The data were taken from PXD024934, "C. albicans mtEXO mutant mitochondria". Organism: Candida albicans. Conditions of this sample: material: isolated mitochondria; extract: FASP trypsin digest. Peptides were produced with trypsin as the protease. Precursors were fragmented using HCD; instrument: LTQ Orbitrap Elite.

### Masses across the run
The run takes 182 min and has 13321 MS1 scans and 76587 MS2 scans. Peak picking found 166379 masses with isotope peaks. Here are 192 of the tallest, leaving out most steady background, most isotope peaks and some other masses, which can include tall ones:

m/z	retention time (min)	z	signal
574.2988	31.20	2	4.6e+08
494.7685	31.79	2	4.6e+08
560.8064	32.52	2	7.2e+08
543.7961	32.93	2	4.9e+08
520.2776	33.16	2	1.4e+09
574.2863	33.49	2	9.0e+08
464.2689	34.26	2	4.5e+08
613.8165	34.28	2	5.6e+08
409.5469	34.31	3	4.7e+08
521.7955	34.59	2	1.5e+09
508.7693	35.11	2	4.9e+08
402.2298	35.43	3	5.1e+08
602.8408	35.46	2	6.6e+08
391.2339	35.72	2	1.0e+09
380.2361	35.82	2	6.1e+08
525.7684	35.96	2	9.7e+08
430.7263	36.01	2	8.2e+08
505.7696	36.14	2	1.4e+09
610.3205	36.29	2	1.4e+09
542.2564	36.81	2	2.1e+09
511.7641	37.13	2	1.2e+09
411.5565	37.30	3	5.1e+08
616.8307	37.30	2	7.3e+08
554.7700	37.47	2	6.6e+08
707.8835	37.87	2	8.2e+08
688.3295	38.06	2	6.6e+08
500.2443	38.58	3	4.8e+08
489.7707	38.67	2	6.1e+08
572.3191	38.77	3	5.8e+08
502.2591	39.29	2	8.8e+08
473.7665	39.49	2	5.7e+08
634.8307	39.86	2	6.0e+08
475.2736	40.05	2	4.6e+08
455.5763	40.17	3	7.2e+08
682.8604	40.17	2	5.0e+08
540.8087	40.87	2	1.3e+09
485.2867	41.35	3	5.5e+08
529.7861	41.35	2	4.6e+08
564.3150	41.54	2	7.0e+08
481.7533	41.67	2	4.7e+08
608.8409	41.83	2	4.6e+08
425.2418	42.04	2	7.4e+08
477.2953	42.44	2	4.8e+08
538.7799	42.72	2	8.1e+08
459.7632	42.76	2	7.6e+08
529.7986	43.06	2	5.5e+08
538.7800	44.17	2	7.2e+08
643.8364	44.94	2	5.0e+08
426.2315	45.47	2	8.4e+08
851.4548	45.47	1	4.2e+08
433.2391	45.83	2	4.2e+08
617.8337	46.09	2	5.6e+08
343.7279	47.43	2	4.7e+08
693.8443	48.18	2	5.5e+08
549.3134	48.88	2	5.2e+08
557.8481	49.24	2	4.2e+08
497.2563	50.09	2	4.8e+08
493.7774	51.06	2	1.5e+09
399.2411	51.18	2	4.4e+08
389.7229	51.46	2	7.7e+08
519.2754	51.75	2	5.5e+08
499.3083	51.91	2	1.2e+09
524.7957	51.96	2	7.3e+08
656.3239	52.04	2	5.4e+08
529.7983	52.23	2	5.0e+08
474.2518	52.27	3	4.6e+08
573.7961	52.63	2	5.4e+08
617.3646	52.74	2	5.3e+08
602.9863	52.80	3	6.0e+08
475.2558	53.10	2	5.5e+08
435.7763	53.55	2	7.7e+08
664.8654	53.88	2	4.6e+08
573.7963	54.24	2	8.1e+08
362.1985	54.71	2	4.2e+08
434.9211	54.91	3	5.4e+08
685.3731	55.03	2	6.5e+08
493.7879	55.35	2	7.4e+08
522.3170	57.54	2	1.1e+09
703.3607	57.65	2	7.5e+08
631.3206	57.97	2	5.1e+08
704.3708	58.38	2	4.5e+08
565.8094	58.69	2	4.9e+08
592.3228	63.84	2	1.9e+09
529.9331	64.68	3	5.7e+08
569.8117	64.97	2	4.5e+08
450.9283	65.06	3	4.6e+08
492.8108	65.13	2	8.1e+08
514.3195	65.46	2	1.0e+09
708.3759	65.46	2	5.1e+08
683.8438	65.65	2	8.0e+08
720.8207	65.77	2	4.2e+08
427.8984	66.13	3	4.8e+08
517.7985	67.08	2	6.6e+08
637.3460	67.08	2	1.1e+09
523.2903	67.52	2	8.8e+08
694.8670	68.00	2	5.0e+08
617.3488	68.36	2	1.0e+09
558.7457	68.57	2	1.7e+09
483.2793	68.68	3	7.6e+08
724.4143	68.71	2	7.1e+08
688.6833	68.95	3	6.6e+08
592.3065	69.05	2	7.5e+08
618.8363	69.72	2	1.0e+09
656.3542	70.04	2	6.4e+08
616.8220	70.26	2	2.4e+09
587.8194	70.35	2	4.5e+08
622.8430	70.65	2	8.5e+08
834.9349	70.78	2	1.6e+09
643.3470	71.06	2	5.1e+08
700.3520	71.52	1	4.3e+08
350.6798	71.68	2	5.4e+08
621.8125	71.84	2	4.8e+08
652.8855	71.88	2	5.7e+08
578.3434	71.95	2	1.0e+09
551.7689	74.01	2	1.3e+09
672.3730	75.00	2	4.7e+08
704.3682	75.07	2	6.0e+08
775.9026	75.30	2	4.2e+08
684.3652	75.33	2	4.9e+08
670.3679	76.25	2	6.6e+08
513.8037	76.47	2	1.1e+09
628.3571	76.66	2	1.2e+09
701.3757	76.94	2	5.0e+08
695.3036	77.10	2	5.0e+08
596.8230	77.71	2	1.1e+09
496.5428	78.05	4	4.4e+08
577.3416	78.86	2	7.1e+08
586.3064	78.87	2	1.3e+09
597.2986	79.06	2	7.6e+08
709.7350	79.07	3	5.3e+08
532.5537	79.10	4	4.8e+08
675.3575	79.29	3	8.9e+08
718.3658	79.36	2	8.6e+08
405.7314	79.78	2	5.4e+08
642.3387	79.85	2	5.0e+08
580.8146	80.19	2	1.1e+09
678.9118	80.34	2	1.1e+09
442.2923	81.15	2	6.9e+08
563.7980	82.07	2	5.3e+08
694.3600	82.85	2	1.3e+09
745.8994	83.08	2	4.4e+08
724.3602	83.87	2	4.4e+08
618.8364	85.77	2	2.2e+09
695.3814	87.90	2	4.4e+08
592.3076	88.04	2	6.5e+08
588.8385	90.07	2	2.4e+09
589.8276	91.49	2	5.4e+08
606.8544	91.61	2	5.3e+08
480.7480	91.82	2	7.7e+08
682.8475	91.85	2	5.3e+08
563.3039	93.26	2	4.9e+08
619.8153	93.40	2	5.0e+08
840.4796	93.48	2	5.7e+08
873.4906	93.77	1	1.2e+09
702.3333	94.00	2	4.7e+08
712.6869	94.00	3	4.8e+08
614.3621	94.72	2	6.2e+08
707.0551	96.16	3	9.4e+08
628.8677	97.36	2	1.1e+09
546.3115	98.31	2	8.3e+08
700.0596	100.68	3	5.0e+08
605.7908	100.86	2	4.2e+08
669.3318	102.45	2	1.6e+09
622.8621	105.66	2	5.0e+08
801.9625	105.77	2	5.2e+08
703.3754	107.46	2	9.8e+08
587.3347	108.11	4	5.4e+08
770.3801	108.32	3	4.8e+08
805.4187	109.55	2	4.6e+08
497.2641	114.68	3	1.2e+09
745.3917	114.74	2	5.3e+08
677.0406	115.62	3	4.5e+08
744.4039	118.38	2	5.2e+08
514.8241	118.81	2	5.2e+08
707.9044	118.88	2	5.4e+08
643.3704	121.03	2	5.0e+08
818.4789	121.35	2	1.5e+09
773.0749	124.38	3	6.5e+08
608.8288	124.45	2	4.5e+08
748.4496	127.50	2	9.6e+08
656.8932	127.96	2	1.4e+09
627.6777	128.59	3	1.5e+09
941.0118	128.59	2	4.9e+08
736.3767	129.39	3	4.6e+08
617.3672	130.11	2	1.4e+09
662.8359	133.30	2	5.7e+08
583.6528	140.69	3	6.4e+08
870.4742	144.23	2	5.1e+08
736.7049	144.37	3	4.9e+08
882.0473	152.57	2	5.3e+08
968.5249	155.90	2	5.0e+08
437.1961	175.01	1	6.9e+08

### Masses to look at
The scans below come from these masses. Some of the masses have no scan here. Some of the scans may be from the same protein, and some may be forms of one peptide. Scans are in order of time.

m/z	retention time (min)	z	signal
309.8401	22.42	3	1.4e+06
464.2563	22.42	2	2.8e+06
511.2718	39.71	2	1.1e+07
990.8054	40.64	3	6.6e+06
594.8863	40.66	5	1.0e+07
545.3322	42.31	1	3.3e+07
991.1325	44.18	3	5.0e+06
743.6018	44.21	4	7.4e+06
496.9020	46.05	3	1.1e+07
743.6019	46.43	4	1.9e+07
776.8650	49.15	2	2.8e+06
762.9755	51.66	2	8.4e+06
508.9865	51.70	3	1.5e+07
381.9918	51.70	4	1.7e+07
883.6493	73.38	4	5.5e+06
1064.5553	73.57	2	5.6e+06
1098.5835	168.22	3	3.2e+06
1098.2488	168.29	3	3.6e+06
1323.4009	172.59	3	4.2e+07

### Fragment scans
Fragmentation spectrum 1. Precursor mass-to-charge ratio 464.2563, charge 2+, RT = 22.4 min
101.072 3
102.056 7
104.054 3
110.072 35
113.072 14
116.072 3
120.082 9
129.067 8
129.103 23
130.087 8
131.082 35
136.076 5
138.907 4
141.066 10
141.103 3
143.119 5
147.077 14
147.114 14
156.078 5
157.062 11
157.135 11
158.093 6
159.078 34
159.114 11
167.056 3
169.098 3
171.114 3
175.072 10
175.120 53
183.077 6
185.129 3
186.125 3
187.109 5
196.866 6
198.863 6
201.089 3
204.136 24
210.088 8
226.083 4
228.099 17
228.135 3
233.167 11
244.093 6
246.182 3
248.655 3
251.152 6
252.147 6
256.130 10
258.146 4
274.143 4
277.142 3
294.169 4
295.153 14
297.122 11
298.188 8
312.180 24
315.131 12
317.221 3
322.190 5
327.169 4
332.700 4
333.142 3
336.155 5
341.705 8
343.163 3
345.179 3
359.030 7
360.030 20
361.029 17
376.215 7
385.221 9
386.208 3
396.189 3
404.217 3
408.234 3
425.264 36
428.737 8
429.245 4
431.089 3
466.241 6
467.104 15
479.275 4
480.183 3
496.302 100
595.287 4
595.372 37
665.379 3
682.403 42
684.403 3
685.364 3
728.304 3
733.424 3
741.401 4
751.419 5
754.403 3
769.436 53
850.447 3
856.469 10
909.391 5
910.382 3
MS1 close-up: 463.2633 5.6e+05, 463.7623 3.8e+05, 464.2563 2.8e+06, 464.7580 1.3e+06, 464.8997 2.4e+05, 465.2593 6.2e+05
Peak labels:
- 110.07: immonium H
- 131.08: a2
- 141.07: b2-H2O
- 143.12: internal-VA-CO
- 147.08: internal-SS-CO
- 157.06: internal-SS-H2O
- 157.14: internal-AL-CO
- 158.09: y1-NH3
- 159.08: b2
- 159.11: internal-SV-CO
- 169.10: internal-SV-H2O
- 171.11: internal-VA
- 175.07: internal-SS
- 175.12: y1
- 185.13: internal-AL
- 187.11: internal-SV
- 228.10: b3-H2O
- 248.66: y4(2+)
- 251.15: internal-LH
- 256.13: internal-SSV-H2O
- 258.15: internal-SVA
- 274.14: internal-SSV
- 294.17: y2-H2O
- 295.15: y2-NH3
- 298.19: y5(2+)
- 312.18: y2
- 315.13: b4-H2O
- 322.19: internal-ALH
- 332.70: y6-H2O(2+)
- 333.14: b4
- 341.71: y6(2+)
- 345.18: internal-SSVA
- 376.22: y7-H2O(2+)
- 385.22: y7(2+)
- 408.23: y3-NH3
- 425.26: y3
- 428.74: y8(2+)
- 479.28: y4-NH3
- 496.30: y4
- 595.37: y5
- 665.38: y6-NH3
- 682.40: y6
- 751.42: y7-H2O
- 769.44: y7
- 856.47: y8
Leading candidate: ASSSVALHR
Confidence: high, 99%
Protein: 26S proteasome regulatory subunit 6B homolog (PR26, Q5A0L8)

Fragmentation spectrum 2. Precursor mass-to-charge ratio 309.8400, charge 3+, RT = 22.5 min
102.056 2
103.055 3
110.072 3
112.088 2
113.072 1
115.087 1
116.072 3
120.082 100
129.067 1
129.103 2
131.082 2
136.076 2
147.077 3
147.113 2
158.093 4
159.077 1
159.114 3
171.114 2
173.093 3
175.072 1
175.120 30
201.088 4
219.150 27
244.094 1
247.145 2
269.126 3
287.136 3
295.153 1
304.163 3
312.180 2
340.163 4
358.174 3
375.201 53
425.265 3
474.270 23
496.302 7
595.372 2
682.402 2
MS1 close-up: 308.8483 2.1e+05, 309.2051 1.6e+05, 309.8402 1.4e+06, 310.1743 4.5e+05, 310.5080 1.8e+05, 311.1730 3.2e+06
The same neutral mass as scan 1, at another charge and at about the same time. Recurring here: that scan's b2, y1, y2, y3, y4, y5 and y6.
Peak labels:
- 110.07: immonium H
- 112.09: immonium R-NH3
- 131.08: a2
- 158.09: y1-NH3
- 159.08: b2
- 175.12: y1
- 295.15: y2-NH3
- 304.16: precursor-NH3(3+)
- 312.18: y2
- 425.27: y3
- 496.30: y4
- 595.37: y5
- 682.40: y6
Leading candidate: ASSSVALHR
Confidence: high, 99%
Protein: 26S proteasome regulatory subunit 6B homolog (PR26, Q5A0L8)

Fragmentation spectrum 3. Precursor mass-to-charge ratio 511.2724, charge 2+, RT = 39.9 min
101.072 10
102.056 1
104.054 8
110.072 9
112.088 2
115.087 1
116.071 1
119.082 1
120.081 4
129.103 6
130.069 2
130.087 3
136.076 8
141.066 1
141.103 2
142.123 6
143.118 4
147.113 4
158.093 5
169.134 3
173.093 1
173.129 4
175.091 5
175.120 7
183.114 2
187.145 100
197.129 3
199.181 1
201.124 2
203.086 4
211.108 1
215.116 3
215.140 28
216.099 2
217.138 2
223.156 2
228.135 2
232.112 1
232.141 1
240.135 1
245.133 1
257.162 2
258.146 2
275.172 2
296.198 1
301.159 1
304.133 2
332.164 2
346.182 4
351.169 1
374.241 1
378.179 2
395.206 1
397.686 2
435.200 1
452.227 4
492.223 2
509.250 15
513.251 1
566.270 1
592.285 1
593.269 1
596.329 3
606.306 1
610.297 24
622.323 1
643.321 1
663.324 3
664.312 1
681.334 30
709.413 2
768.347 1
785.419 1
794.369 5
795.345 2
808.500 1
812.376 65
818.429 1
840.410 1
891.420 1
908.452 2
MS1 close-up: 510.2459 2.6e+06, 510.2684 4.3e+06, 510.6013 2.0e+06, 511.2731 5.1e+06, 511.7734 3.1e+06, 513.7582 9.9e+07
Peak labels:
- 101.07: immonium Q
- 102.06: immonium E
- 120.08: immonium F
- 129.10: y1-H2O
- 130.09: y1-NH3
- 147.11: y1
- 211.11: b2-NH3
- 228.14: b2
- 257.16: a3
- 258.15: y2-NH3
- 275.17: y2
- 374.24: y3
- 891.42: y8-NH3
- 908.45: y8
Leading candidate: INGSEFVQK
Confidence: fairly high, 90%
Protein: 26S proteasome regulatory subunit 6B homolog (PR26, Q5A0L8)
Likely co-fragmented peptide: HIDFAHNSPYGGGR (3+, m/z 509.91): y1 175.12, y2 232.14, y4 346.18, y5 509.25, b4 513.25, y6 606.31

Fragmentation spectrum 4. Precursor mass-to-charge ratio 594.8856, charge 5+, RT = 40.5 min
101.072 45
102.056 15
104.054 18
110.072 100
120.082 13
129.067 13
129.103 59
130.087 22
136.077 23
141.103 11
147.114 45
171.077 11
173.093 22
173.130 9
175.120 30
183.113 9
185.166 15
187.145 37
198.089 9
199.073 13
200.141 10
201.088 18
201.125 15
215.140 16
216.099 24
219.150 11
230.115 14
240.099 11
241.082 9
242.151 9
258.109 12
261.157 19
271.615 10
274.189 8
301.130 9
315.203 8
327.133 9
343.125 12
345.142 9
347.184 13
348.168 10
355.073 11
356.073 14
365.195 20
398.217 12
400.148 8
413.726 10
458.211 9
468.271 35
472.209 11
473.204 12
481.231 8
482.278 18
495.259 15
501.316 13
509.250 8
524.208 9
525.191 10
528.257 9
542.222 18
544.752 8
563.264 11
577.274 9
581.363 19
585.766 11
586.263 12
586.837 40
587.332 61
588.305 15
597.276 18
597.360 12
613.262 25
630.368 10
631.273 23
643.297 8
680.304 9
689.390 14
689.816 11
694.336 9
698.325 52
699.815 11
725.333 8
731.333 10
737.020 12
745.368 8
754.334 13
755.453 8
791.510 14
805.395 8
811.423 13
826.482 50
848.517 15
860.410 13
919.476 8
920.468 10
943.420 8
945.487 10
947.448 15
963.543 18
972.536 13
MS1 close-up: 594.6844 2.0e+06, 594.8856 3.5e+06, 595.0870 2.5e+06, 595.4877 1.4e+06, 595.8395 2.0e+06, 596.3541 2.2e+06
Peak labels:
- 101.07: a1
- 102.06: immonium E
- 110.07: immonium H
- 129.10: y1-H2O
- 130.09: y1-NH3
- 147.11: y1
- 230.12: a2
- 240.10: b2-H2O
- 241.08: b2-NH3
- 258.11: b2
- 261.16: y3
- 327.13: b3-H2O
- 345.14: b3
- 398.22: y4
- 473.20: b4
- 509.25: y5-NH3
- 542.22: b5-H2O
- 577.27: y11(2+)
- 613.26: b6-H2O
- 631.27: b6
- 698.33: y7
- 731.33: b14(2+)
Leading candidate: QESQSAIQSGNGHHELLNNNLGDQHGGK isolated at M+1
Confidence: medium, 80%
Close rivals: QESQSAIQSGN[Deamidated]GHHELLNNNLGDQHGGK [very low, 10%]
The extra dalton could be deamidation or an isotope peak.
Protein: non-specific serine/threonine protein kinase (FOB64_000203, A0A8H6C375)

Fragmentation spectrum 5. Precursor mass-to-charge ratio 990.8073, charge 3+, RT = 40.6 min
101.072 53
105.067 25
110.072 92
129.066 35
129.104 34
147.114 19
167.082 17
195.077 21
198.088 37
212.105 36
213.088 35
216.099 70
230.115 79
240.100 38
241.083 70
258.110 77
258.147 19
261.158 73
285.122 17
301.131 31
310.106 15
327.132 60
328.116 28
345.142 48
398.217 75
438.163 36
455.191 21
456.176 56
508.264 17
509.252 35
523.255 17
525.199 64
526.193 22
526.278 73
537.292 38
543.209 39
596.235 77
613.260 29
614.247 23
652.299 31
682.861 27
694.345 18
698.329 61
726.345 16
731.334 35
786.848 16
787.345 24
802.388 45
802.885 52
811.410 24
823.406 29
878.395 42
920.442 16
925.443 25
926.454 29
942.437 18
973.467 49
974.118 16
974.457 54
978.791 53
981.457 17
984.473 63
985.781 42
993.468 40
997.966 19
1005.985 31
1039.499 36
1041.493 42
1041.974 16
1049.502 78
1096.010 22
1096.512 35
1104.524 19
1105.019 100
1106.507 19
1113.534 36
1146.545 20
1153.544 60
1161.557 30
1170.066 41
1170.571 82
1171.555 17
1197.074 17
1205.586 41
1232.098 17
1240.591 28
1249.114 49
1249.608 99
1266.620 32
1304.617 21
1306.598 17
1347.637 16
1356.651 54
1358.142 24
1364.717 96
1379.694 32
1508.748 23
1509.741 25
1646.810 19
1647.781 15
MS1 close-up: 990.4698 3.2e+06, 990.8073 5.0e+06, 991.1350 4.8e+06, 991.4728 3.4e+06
Peak labels:
- 101.07: a1
- 110.07: immonium H
- 129.10: y1-H2O
- 147.11: y1
- 198.09: internal-SQ-H2O
- 216.10: internal-SQ
- 230.12: a2
- 240.10: b2-H2O
- 241.08: b2-NH3
- 258.11: b2
- 261.16: y3
- 327.13: b3-H2O
- 328.12: b3-NH3
- 345.14: b3
- 398.22: y4
- 455.19: b4-H2O
- 456.18: b4-NH3
- 509.25: y5-NH3
- 526.28: y5
- 543.21: b5-NH3
- 613.26: b6-H2O
- 614.25: b6-NH3
- 698.33: y7
- 726.35: b7-H2O
- 731.33: b14(2+)
- 786.85: b15-H2O(2+)
- 787.35: b15-NH3(2+)
- 811.41: y8
- 823.41: y15(2+)
- 920.44: y17(2+)
- 925.44: y9
- 926.45: y9 isotope
- 942.44: b9-NH3
- 984.47: precursor-H2O(3+)
- 1005.99: y19(2+)
- 1039.50: y10
- 1049.50: y20(2+)
- 1104.52: y21-H2O(2+)
- 1105.02: y21-NH3(2+)
- 1113.53: y21(2+)
- 1153.54: y11
- 1161.56: y22-NH3(2+)
- 1170.07: y22(2+)
- 1170.57: y22(2+) isotope
- 1197.07: y23-NH3(2+)
- 1205.59: y23(2+)
- 1240.59: y24-NH3(2+)
- 1249.11: y24(2+)
- 1249.61: y12-NH3
- 1266.62: y12
- 1304.62: y25-NH3(2+)
- 1306.60: b13-H2O
- 1347.64: y26-H2O(2+)
- 1356.65: y26(2+)
- 1379.69: y13
- 1508.75: y14
- 1509.74: y14 isotope
Leading candidate: QESQSAIQSGNGHHELLNNNLGDQHGGK isolated at M+1
Confidence: high, 99%
Protein: non-specific serine/threonine protein kinase (FOB64_000203, A0A8H6C375)

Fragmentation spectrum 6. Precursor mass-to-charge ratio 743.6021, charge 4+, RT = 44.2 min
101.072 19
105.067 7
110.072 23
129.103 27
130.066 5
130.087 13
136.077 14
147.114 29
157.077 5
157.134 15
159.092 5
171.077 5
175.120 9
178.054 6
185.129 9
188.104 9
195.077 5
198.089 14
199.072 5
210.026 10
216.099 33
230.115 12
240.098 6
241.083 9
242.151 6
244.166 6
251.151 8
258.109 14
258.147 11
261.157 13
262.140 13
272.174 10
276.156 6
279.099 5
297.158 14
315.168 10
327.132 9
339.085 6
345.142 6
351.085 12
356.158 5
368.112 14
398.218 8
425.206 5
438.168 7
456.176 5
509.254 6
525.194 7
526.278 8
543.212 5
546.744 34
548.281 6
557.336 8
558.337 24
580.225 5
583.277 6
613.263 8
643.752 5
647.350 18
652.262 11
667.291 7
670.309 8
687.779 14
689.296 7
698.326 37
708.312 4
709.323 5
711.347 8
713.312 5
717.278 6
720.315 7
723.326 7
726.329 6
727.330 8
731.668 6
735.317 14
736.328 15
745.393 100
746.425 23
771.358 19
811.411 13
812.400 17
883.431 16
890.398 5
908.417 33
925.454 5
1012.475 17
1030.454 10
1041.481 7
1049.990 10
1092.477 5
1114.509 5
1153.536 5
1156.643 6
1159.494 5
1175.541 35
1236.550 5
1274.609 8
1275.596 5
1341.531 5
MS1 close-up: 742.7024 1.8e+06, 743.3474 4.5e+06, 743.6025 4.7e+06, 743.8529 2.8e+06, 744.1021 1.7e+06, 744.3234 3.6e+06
Peak labels:
- 101.07: a1
- 110.07: immonium H
- 129.10: y1-H2O
- 130.09: y1-NH3
- 147.11: y1
- 230.12: a2
- 240.10: b2-H2O
- 241.08: b2-NH3
- 258.11: b2
- 261.16: y3
- 327.13: b3-H2O
- 345.14: b3
- 398.22: y4
- 456.18: b4-NH3
- 509.25: y5-NH3
- 526.28: y5
- 543.21: b5-NH3
- 613.26: b6-H2O
- 698.33: y7
- 727.33: b7-NH3
- 811.41: y8
- 883.43: y16-NH3(2+)
- 925.45: y9
- 1041.48: y20-NH3(2+)
- 1049.99: y20(2+)
- 1153.54: y11
Leading candidate: QESQSAIQSGN[Deamidated]GHHELLNNNLGDQHGGK isolated at M+1
Confidence: fairly high, 85%
Protein: non-specific serine/threonine protein kinase (FOB64_000203, A0A8H6C375)

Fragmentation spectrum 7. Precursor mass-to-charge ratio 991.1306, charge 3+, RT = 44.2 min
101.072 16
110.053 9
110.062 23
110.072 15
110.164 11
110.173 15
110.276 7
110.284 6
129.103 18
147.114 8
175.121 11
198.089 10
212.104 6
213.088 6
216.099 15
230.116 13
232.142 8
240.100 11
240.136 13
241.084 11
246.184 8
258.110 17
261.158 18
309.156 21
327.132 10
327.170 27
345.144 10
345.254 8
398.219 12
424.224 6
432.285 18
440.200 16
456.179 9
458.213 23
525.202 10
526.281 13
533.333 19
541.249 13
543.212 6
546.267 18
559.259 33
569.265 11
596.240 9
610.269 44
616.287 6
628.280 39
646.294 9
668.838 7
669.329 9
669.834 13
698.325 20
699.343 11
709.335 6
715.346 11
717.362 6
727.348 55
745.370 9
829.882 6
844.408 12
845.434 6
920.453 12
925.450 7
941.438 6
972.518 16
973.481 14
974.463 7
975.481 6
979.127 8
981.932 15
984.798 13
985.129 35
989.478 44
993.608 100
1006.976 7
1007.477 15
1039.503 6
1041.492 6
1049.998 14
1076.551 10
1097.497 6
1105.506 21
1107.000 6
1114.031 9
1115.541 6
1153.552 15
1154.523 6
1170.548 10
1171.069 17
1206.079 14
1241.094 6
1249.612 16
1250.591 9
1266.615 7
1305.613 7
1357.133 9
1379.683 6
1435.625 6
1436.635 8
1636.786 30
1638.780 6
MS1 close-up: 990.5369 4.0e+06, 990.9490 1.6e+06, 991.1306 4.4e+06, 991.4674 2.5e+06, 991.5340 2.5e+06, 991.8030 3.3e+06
Peak labels:
- 101.07: a1
- 110.07: immonium H
- 129.10: y1-H2O
- 147.11: y1
- 230.12: a2
- 240.10: b2-H2O
- 241.08: b2-NH3
- 258.11: b2
- 261.16: y3
- 327.13: b3-H2O
- 345.14: b3
- 398.22: y4
- 456.18: b4-NH3
- 526.28: y5
- 543.21: b5-NH3
- 698.33: y7
- 920.45: y17(2+)
- 925.45: y9
- 941.44: b9-H2O
- 984.80: precursor-H2O(3+)
- 985.13: precursor-NH3(3+)
- 1039.50: y10
- 1041.49: y20-NH3(2+)
- 1050.00: y20(2+)
- 1105.51: y21-NH3(2+)
- 1114.03: y21(2+)
- 1153.55: y11
- 1170.55: y22(2+)
- 1206.08: y23(2+)
- 1241.09: y24-NH3(2+)
- 1249.61: y24(2+)
- 1266.62: y12
- 1357.13: y26(2+)
- 1379.68: y13
Leading candidate: QESQSAIQSGN[Deamidated]GHHELLNNNLGDQHGGK isolated at M+1
Confidence: fairly high, 90%
Protein: non-specific serine/threonine protein kinase (FOB64_000203, A0A8H6C375)

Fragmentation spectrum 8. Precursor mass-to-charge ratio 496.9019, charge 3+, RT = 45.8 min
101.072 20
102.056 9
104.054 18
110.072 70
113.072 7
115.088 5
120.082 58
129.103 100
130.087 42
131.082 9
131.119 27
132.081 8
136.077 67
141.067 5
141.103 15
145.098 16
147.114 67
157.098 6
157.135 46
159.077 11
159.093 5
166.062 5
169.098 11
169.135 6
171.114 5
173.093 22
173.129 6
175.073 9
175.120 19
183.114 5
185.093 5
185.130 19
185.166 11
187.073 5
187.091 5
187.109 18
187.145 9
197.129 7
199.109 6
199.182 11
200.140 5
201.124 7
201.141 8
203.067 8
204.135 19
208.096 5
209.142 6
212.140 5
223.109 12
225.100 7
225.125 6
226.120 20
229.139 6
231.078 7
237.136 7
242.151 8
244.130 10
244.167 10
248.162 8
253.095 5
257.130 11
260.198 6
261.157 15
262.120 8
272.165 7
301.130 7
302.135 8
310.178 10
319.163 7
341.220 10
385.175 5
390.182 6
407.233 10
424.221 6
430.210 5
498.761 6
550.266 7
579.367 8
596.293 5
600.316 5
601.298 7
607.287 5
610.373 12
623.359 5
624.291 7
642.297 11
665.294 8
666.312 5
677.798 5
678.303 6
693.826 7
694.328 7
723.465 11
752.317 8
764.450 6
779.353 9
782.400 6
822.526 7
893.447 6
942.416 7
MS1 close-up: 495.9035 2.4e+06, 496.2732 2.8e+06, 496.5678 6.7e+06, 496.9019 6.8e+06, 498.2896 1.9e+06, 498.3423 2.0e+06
Peak labels:
- 102.06: immonium E
- 110.07: immonium H
- 120.08: immonium F
- 129.10: y1-H2O
- 130.09: y1-NH3
- 131.08: a2
- 136.08: immonium Y
- 141.07: b2-H2O
- 147.11: y1
- 159.08: b2
- 310.18: y2
- 385.18: b7(2+)
- 424.22: y6(2+)
- 550.27: y8(2+)
- 693.83: y11(2+)
- 694.33: y11(2+) isotope
- 752.32: b7-NH3
Leading candidate: TGTEHDKFDFYK isolated at M+1
Confidence: fairly high, 90%
Protein: 26S proteasome regulatory subunit 6B homolog (PR26, Q5A0L8)

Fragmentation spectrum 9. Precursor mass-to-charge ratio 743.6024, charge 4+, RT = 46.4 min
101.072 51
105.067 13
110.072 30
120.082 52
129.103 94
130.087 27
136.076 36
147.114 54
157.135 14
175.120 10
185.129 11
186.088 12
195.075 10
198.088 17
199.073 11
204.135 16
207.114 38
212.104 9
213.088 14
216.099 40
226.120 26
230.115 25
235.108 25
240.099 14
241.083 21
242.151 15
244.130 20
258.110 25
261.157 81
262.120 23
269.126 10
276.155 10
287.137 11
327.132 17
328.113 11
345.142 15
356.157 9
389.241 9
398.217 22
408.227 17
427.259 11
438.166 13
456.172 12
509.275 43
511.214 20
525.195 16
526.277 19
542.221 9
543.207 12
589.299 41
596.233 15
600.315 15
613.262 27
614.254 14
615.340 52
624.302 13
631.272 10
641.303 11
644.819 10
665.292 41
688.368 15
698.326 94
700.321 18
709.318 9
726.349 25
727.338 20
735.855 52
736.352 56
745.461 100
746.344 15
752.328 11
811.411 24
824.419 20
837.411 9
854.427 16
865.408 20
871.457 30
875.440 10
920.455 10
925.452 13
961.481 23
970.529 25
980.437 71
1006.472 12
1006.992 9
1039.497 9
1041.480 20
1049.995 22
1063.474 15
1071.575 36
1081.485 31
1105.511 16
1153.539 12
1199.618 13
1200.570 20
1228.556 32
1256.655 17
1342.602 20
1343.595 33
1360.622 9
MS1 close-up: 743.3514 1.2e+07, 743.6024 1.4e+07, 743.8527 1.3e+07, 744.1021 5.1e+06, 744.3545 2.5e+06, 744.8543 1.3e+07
Peak labels:
- 101.07: a1
- 110.07: immonium H
- 129.10: y1-H2O
- 130.09: y1-NH3
- 147.11: y1
- 204.14: y2
- 230.12: a2
- 240.10: b2-H2O
- 241.08: b2-NH3
- 244.13: y3-NH3
- 258.11: b2
- 261.16: y3
- 269.13: internal-QSA-H2O
- 287.14: internal-QSA
- 327.13: b3-H2O
- 328.11: b3-NH3
- 345.14: b3
- 398.22: y4
- 456.17: b4-NH3
- 526.28: y5
- 542.22: b5-H2O
- 543.21: b5-NH3
- 613.26: b6-H2O
- 631.27: b6
- 641.30: y6
- 698.33: y7
- 726.35: b7-H2O
- 811.41: y8
- 920.46: y17(2+)
- 925.45: y9
- 1006.47: y19(2+)
- 1039.50: y10
- 1041.48: y20-NH3(2+)
- 1050.00: y20(2+)
- 1105.51: y21-NH3(2+)
- 1153.54: y11
Leading candidate: QESQSAIQSGN[Deamidated]GHHELLNNNLGDQHGGK isolated at M+1
Confidence: fairly high, 90%
Protein: non-specific serine/threonine protein kinase (FOB64_000203, A0A8H6C375)

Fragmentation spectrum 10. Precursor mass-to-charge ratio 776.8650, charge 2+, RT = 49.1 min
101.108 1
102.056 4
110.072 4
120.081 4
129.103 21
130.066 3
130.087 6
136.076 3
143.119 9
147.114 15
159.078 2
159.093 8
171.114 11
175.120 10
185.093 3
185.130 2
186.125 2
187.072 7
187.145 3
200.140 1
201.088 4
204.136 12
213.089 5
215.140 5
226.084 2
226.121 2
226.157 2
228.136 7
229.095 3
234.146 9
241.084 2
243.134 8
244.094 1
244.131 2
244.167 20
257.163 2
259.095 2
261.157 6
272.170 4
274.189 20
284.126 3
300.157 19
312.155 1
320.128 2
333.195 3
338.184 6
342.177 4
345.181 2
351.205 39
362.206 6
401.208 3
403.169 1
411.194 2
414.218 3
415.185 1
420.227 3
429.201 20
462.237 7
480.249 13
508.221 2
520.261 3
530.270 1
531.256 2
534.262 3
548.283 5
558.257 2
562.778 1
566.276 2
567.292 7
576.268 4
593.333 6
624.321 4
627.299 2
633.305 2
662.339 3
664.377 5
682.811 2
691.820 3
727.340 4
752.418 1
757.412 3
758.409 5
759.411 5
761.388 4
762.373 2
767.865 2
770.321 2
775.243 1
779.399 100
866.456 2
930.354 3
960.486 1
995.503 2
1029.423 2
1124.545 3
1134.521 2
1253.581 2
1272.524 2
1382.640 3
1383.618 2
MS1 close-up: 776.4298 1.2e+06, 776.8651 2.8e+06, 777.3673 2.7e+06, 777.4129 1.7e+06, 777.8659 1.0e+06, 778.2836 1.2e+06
Peak labels:
- 101.11: immonium K
- 102.06: immonium E
- 120.08: immonium F
- 129.10: y1-H2O
- 130.09: y1-NH3
- 143.12: a2
- 147.11: y1
- 159.09: immonium W
- 171.11: b2
- 234.15: y2
- 300.16: b3
- 333.20: internal-KGF
- 401.21: a4
- 411.19: b4-H2O
- 420.23: y3
- 429.20: b4
- 558.26: b10-H2O(2+)
- 562.78: y9(2+)
- 567.29: y4
- 624.32: y5
- 627.30: y10(2+)
- 682.81: y11-H2O(2+)
- 691.82: y11(2+)
- 727.34: y12(2+)
- 752.42: y6
- 767.87: precursor-H2O(2+)
- 866.46: y7
- 995.50: y8
- 1124.55: y9
- 1253.58: y10
- 1382.64: y11
Leading candidate: VAEEEENKGFWSK
Confidence: fairly high, 90%
Protein: non-specific serine/threonine protein kinase (FOB64_000203, A0A8H6C375)

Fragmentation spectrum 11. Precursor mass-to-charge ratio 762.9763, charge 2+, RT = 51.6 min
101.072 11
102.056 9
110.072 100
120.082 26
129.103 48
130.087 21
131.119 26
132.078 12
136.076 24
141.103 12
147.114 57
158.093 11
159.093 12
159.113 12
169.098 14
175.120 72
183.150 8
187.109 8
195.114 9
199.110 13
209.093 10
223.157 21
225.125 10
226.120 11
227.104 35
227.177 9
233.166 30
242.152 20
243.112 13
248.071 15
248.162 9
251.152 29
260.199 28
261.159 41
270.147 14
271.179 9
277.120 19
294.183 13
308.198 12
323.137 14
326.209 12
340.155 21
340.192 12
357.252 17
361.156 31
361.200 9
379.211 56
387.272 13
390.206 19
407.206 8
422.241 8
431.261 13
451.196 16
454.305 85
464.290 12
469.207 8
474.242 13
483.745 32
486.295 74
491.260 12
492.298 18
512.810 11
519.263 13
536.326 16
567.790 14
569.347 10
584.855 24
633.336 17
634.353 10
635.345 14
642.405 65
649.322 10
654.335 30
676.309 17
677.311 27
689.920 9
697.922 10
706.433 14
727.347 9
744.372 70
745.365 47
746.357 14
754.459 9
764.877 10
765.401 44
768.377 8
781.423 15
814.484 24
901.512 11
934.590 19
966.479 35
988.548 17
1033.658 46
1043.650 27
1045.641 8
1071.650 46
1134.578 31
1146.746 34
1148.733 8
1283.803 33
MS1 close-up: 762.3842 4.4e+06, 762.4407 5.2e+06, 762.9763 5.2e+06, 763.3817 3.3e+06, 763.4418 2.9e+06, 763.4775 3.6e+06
Peak labels:
- 101.07: immonium Q
- 110.07: immonium H
- 129.10: y1-H2O
- 130.09: y1-NH3
- 147.11: y1
- 225.13: b2-NH3
- 242.15: b2
- 260.20: y2
- 308.20: internal-PLP
- 357.25: y3
- 361.20: b3-H2O
- 379.21: b3
- 431.26: b7(2+)
- 454.31: y4
- 492.30: b4
- 536.33: b9(2+)
- 584.86: b10(2+)
- 642.41: y11(2+)
- 689.92: b12(2+)
- 697.92: y12-NH3(2+)
- 706.43: y12(2+)
- 754.46: precursor-NH3(2+)
- 934.59: y8
- 1033.66: y9
- 1043.65: a9
- 1071.65: b9
- 1146.75: y10
- 1283.80: y11
Leading candidate: LQHLVNRPLPPIK
Confidence: high, 99%
Protein: non-specific serine/threonine protein kinase (FOB64_000203, A0A8H6C375)

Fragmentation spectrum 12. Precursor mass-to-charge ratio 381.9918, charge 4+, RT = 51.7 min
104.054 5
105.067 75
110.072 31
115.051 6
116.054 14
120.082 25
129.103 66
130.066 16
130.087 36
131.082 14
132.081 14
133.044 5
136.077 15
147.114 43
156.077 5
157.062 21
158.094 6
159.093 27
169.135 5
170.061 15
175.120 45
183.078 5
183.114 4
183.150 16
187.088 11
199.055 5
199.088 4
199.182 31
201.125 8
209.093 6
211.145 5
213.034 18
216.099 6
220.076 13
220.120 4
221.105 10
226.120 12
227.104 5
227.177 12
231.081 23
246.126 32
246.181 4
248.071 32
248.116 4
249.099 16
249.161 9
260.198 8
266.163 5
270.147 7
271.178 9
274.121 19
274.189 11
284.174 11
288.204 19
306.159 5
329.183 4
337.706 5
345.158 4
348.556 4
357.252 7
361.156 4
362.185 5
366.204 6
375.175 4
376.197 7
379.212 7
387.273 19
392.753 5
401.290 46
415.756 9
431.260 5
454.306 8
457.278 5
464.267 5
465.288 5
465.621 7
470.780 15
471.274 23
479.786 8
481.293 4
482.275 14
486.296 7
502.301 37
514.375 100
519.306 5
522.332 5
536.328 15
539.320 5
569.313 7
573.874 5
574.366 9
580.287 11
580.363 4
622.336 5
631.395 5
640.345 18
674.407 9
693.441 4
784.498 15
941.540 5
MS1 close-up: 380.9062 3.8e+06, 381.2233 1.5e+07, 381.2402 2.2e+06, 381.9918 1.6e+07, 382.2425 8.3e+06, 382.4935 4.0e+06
The same neutral mass as scan 11, in a different charge state and at about the same time. Shared peaks include scan 11's b3, b7(2+), b9(2+), y1, y2, y3 and y4.
Peak labels:
- 110.07: immonium H
- 129.10: y1-H2O
- 130.09: y1-NH3
- 147.11: y1
- 260.20: y2
- 274.19: y7(3+)
- 357.25: y3
- 362.19: b3-NH3
- 379.21: b3
- 431.26: b7(2+)
- 454.31: y4
- 470.78: b8-H2O(2+)
- 471.27: b8-NH3(2+)
- 479.79: b8(2+)
- 536.33: b9(2+)
- 573.87: y10(2+)
- 941.54: b8-NH3
Leading candidate: LQHLVNRPLPPIK
Confidence: high, 99%
Protein: non-specific serine/threonine protein kinase (FOB64_000203, A0A8H6C375)

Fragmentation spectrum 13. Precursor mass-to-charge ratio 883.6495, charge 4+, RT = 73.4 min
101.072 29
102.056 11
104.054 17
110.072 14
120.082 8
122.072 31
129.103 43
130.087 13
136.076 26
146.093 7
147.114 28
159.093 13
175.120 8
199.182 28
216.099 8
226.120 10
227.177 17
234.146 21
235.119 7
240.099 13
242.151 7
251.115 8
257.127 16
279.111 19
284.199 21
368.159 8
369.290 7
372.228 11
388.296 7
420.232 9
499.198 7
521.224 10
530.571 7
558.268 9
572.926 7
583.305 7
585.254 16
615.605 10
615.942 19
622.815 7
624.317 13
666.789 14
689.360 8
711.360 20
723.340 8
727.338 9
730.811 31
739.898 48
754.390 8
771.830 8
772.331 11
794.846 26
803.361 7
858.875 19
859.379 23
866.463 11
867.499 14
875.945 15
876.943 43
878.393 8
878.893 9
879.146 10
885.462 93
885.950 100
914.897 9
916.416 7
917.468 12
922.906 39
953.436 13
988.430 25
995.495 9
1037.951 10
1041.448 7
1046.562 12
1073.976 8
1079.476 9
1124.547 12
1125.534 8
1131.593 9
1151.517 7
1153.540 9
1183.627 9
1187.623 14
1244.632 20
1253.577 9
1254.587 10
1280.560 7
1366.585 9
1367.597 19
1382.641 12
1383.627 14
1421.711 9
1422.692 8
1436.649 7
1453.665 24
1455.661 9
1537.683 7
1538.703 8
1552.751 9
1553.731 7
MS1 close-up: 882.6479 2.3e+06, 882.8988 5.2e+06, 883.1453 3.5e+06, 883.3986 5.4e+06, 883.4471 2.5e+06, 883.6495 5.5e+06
Compared with scan 10, the neutral mass is about 1978.85 Da heavier. The peaks in common include scan 10's y3, y5, y7, y8, y9, y10, y11 and y12(2+).
Peak labels:
- 101.07: immonium Q
- 102.06: immonium E
- 104.05: immonium M
- 110.07: immonium H
- 120.08: immonium F
- 129.10: y1-H2O
- 130.09: y1-NH3
- 136.08: immonium Y
- 147.11: y1
- 159.09: immonium W
- 234.15: y2
- 420.23: y3
- 624.32: y5
- 727.34: y12(2+)
- 803.36: b20(3+)
- 866.46: y7
- 879.15: precursor-H2O(4+)
- 995.50: y8
- 1124.55: y9
- 1253.58: y10
- 1254.59: y10 isotope
- 1382.64: y11
- 1436.65: y12-NH3
- 1453.67: y12
- 1552.75: y13
Leading candidate: HEGYSSRPDQYQQQQM[Oxidation]VAEEEENKGFWSK
Confidence: fairly high, 90%
Protein: non-specific serine/threonine protein kinase (FOB64_000203, A0A8H6C375)

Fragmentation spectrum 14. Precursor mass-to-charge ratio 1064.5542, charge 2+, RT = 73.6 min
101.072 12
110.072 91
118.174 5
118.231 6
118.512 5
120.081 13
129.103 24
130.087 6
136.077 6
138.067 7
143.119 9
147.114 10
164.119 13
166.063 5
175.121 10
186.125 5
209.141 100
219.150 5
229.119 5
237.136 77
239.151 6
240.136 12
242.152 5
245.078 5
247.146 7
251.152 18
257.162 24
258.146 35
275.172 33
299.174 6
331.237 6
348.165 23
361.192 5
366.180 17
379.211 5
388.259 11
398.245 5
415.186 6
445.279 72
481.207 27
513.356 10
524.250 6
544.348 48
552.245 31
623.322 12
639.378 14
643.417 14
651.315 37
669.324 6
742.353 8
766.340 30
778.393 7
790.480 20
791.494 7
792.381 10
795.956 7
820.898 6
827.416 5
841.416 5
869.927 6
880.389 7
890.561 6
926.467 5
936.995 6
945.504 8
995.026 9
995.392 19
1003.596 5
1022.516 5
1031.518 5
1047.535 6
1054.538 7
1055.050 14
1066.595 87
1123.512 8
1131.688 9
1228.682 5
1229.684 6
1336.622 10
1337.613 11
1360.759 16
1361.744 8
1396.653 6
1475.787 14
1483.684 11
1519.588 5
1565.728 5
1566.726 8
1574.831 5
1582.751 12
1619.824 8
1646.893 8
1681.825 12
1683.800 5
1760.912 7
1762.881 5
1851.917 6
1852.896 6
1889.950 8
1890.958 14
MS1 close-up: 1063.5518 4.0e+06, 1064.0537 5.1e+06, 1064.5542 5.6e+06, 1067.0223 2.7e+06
Peak labels: no assignments
Leading candidate: unidentified
Part of the spectrum fits: HVEDAVDNDKNVFVVGIQK (2+, m/z 1063.55): y1 147.11, b2 237.14, y2 275.17, b3 366.18, y4 445.28, b4 481.21, y5 544.35, b5 552.25, y6 643.42, b6 651.32, b7 766.34, y7 790.48, y9 1003.60, y10 1131.69, y12 1360.76, y13 1475.79, b13 1483.68, b14 1582.75, b15 1681.83, y16 1760.91, b17 1851.92, y17 1889.95

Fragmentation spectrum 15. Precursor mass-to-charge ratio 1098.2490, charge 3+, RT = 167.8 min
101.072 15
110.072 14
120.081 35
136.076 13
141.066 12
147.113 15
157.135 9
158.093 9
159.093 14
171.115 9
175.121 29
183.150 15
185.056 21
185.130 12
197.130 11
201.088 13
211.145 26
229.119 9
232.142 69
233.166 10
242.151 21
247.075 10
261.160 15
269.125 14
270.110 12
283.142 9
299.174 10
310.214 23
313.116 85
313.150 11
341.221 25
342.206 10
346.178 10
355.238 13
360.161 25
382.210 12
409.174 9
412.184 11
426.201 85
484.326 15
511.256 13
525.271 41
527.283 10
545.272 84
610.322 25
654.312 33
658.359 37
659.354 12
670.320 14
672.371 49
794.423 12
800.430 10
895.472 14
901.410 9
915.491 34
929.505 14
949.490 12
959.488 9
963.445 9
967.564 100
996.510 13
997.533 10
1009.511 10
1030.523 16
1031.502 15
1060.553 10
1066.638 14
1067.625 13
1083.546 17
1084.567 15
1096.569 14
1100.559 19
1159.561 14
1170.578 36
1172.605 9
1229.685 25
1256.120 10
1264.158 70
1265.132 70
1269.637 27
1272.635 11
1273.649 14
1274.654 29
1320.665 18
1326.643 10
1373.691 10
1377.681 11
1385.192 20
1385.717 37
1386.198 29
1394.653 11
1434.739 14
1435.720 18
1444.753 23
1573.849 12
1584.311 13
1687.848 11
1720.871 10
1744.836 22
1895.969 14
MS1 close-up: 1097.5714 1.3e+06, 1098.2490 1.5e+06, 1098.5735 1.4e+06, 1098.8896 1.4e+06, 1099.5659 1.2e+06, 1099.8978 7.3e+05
Peak labels:
- 101.07: immonium Q
- 120.08: immonium F
- 136.08: immonium Y
- 158.09: y1-NH3
- 175.12: y1
- 794.42: y7
- 895.47: y8
- 996.51: y9
- 1083.55: y10
- 1170.58: y11
- 1269.64: y12
Leading candidate: SVPLVIGQFLEPIDENTGIVSSTTGSNYVVR isolated at M+1
Confidence: low, 55%
Protein: 26S proteasome regulatory subunit 6B homolog (PR26, Q5A0L8), if the peptide is right

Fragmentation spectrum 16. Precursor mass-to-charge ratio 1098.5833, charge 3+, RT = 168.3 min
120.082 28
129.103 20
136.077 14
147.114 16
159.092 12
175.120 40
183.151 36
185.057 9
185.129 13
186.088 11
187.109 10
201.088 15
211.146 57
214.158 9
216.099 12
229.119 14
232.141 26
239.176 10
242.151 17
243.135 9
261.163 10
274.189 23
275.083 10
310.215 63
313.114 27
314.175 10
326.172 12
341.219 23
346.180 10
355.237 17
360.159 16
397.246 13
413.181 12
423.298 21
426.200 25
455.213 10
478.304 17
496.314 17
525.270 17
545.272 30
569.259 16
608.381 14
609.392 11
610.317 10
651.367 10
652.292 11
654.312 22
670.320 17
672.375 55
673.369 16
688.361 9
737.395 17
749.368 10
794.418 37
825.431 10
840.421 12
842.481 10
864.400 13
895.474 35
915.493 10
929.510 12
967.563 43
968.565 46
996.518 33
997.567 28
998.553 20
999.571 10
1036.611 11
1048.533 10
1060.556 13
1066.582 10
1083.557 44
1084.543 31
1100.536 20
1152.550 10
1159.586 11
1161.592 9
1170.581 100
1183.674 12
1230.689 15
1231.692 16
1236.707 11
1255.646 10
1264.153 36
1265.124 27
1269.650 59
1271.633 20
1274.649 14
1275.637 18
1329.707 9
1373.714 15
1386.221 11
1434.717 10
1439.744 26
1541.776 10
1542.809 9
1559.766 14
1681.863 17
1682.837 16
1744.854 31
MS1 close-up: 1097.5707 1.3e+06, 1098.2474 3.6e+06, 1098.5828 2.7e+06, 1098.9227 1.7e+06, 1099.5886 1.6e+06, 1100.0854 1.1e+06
Peak labels:
- 120.08: immonium F
- 136.08: immonium Y
- 175.12: y1
- 187.11: b2
- 274.19: y2
- 310.22: internal-VPL
- 326.17: internal-PID
- 397.25: b4
- 423.30: internal-PLVI
- 455.21: internal-EPID
- 478.30: b5-H2O
- 496.31: b5
- 569.26: internal-PIDEN
- 608.38: internal-PLVIGQ
- 609.39: b6
- 737.40: y6
- 794.42: y7
- 895.47: y8
- 996.52: y9
- 1036.61: b10-H2O
- 1083.56: y10
- 1152.55: y11-H2O
- 1170.58: y11
- 1183.67: b11
- 1269.65: y12
- 1439.74: y14
Leading candidate: SVPLVIGQFLEPIDENTGIVSSTTGSNYVVR isolated at M+2
Confidence: fairly high, 95%
Protein: 26S proteasome regulatory subunit 6B homolog (PR26, Q5A0L8)

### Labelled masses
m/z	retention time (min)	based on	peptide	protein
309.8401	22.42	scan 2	ASSSVALHR	PR26
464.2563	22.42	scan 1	ASSSVALHR	PR26
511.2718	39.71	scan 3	INGSEFVQK	PR26
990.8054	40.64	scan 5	QESQSAIQSGNGHHELLNNNLGDQHGGK isolated at M+1	non-specific serine/threonine protein kinase (A0A8H6C375)
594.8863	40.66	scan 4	QESQSAIQSGNGHHELLNNNLGDQHGGK isolated at M+1 (uncertain)	non-specific serine/threonine protein kinase (A0A8H6C375)
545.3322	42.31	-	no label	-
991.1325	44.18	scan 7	QESQSAIQSGN[Deamidated]GHHELLNNNLGDQHGGK isolated at M+1	non-specific serine/threonine protein kinase (A0A8H6C375)
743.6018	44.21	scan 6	QESQSAIQSGN[Deamidated]GHHELLNNNLGDQHGGK isolated at M+1	non-specific serine/threonine protein kinase (A0A8H6C375)
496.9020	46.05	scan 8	TGTEHDKFDFYK isolated at M+1	PR26
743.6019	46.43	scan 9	QESQSAIQSGN[Deamidated]GHHELLNNNLGDQHGGK isolated at M+1	non-specific serine/threonine protein kinase (A0A8H6C375)
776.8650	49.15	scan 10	VAEEEENKGFWSK	non-specific serine/threonine protein kinase (A0A8H6C375)
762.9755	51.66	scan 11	LQHLVNRPLPPIK	non-specific serine/threonine protein kinase (A0A8H6C375)
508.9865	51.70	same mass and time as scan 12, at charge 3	LQHLVNRPLPPIK	non-specific serine/threonine protein kinase (A0A8H6C375)
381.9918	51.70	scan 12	LQHLVNRPLPPIK	non-specific serine/threonine protein kinase (A0A8H6C375)
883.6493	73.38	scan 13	HEGYSSRPDQYQQQQM[Oxidation]VAEEEENKGFWSK	non-specific serine/threonine protein kinase (A0A8H6C375)
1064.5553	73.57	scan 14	no label	-
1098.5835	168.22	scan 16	SVPLVIGQFLEPIDENTGIVSSTTGSNYVVR isolated at M+2	PR26
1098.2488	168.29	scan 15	SVPLVIGQFLEPIDENTGIVSSTTGSNYVVR isolated at M+1 (uncertain)	PR26, if the peptide is right
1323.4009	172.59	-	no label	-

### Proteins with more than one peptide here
- Scans 1, 2, 3, 8 and 16: 4 peptides of 26S proteasome regulatory subunit 6B homolog (PR26, Q5A0L8). These scans cover residues 74-104, 116-124, 220-228 and 400-411 of its 411 residues. Scan 15 may belong here too.
- Scans 4, 5, 6, 7, 9, 10, 11, 12 and 13: 4 peptides of non-specific serine/threonine protein kinase (FOB64_000203, A0A8H6C375). These scans cover residues 418-487 of its 491 residues.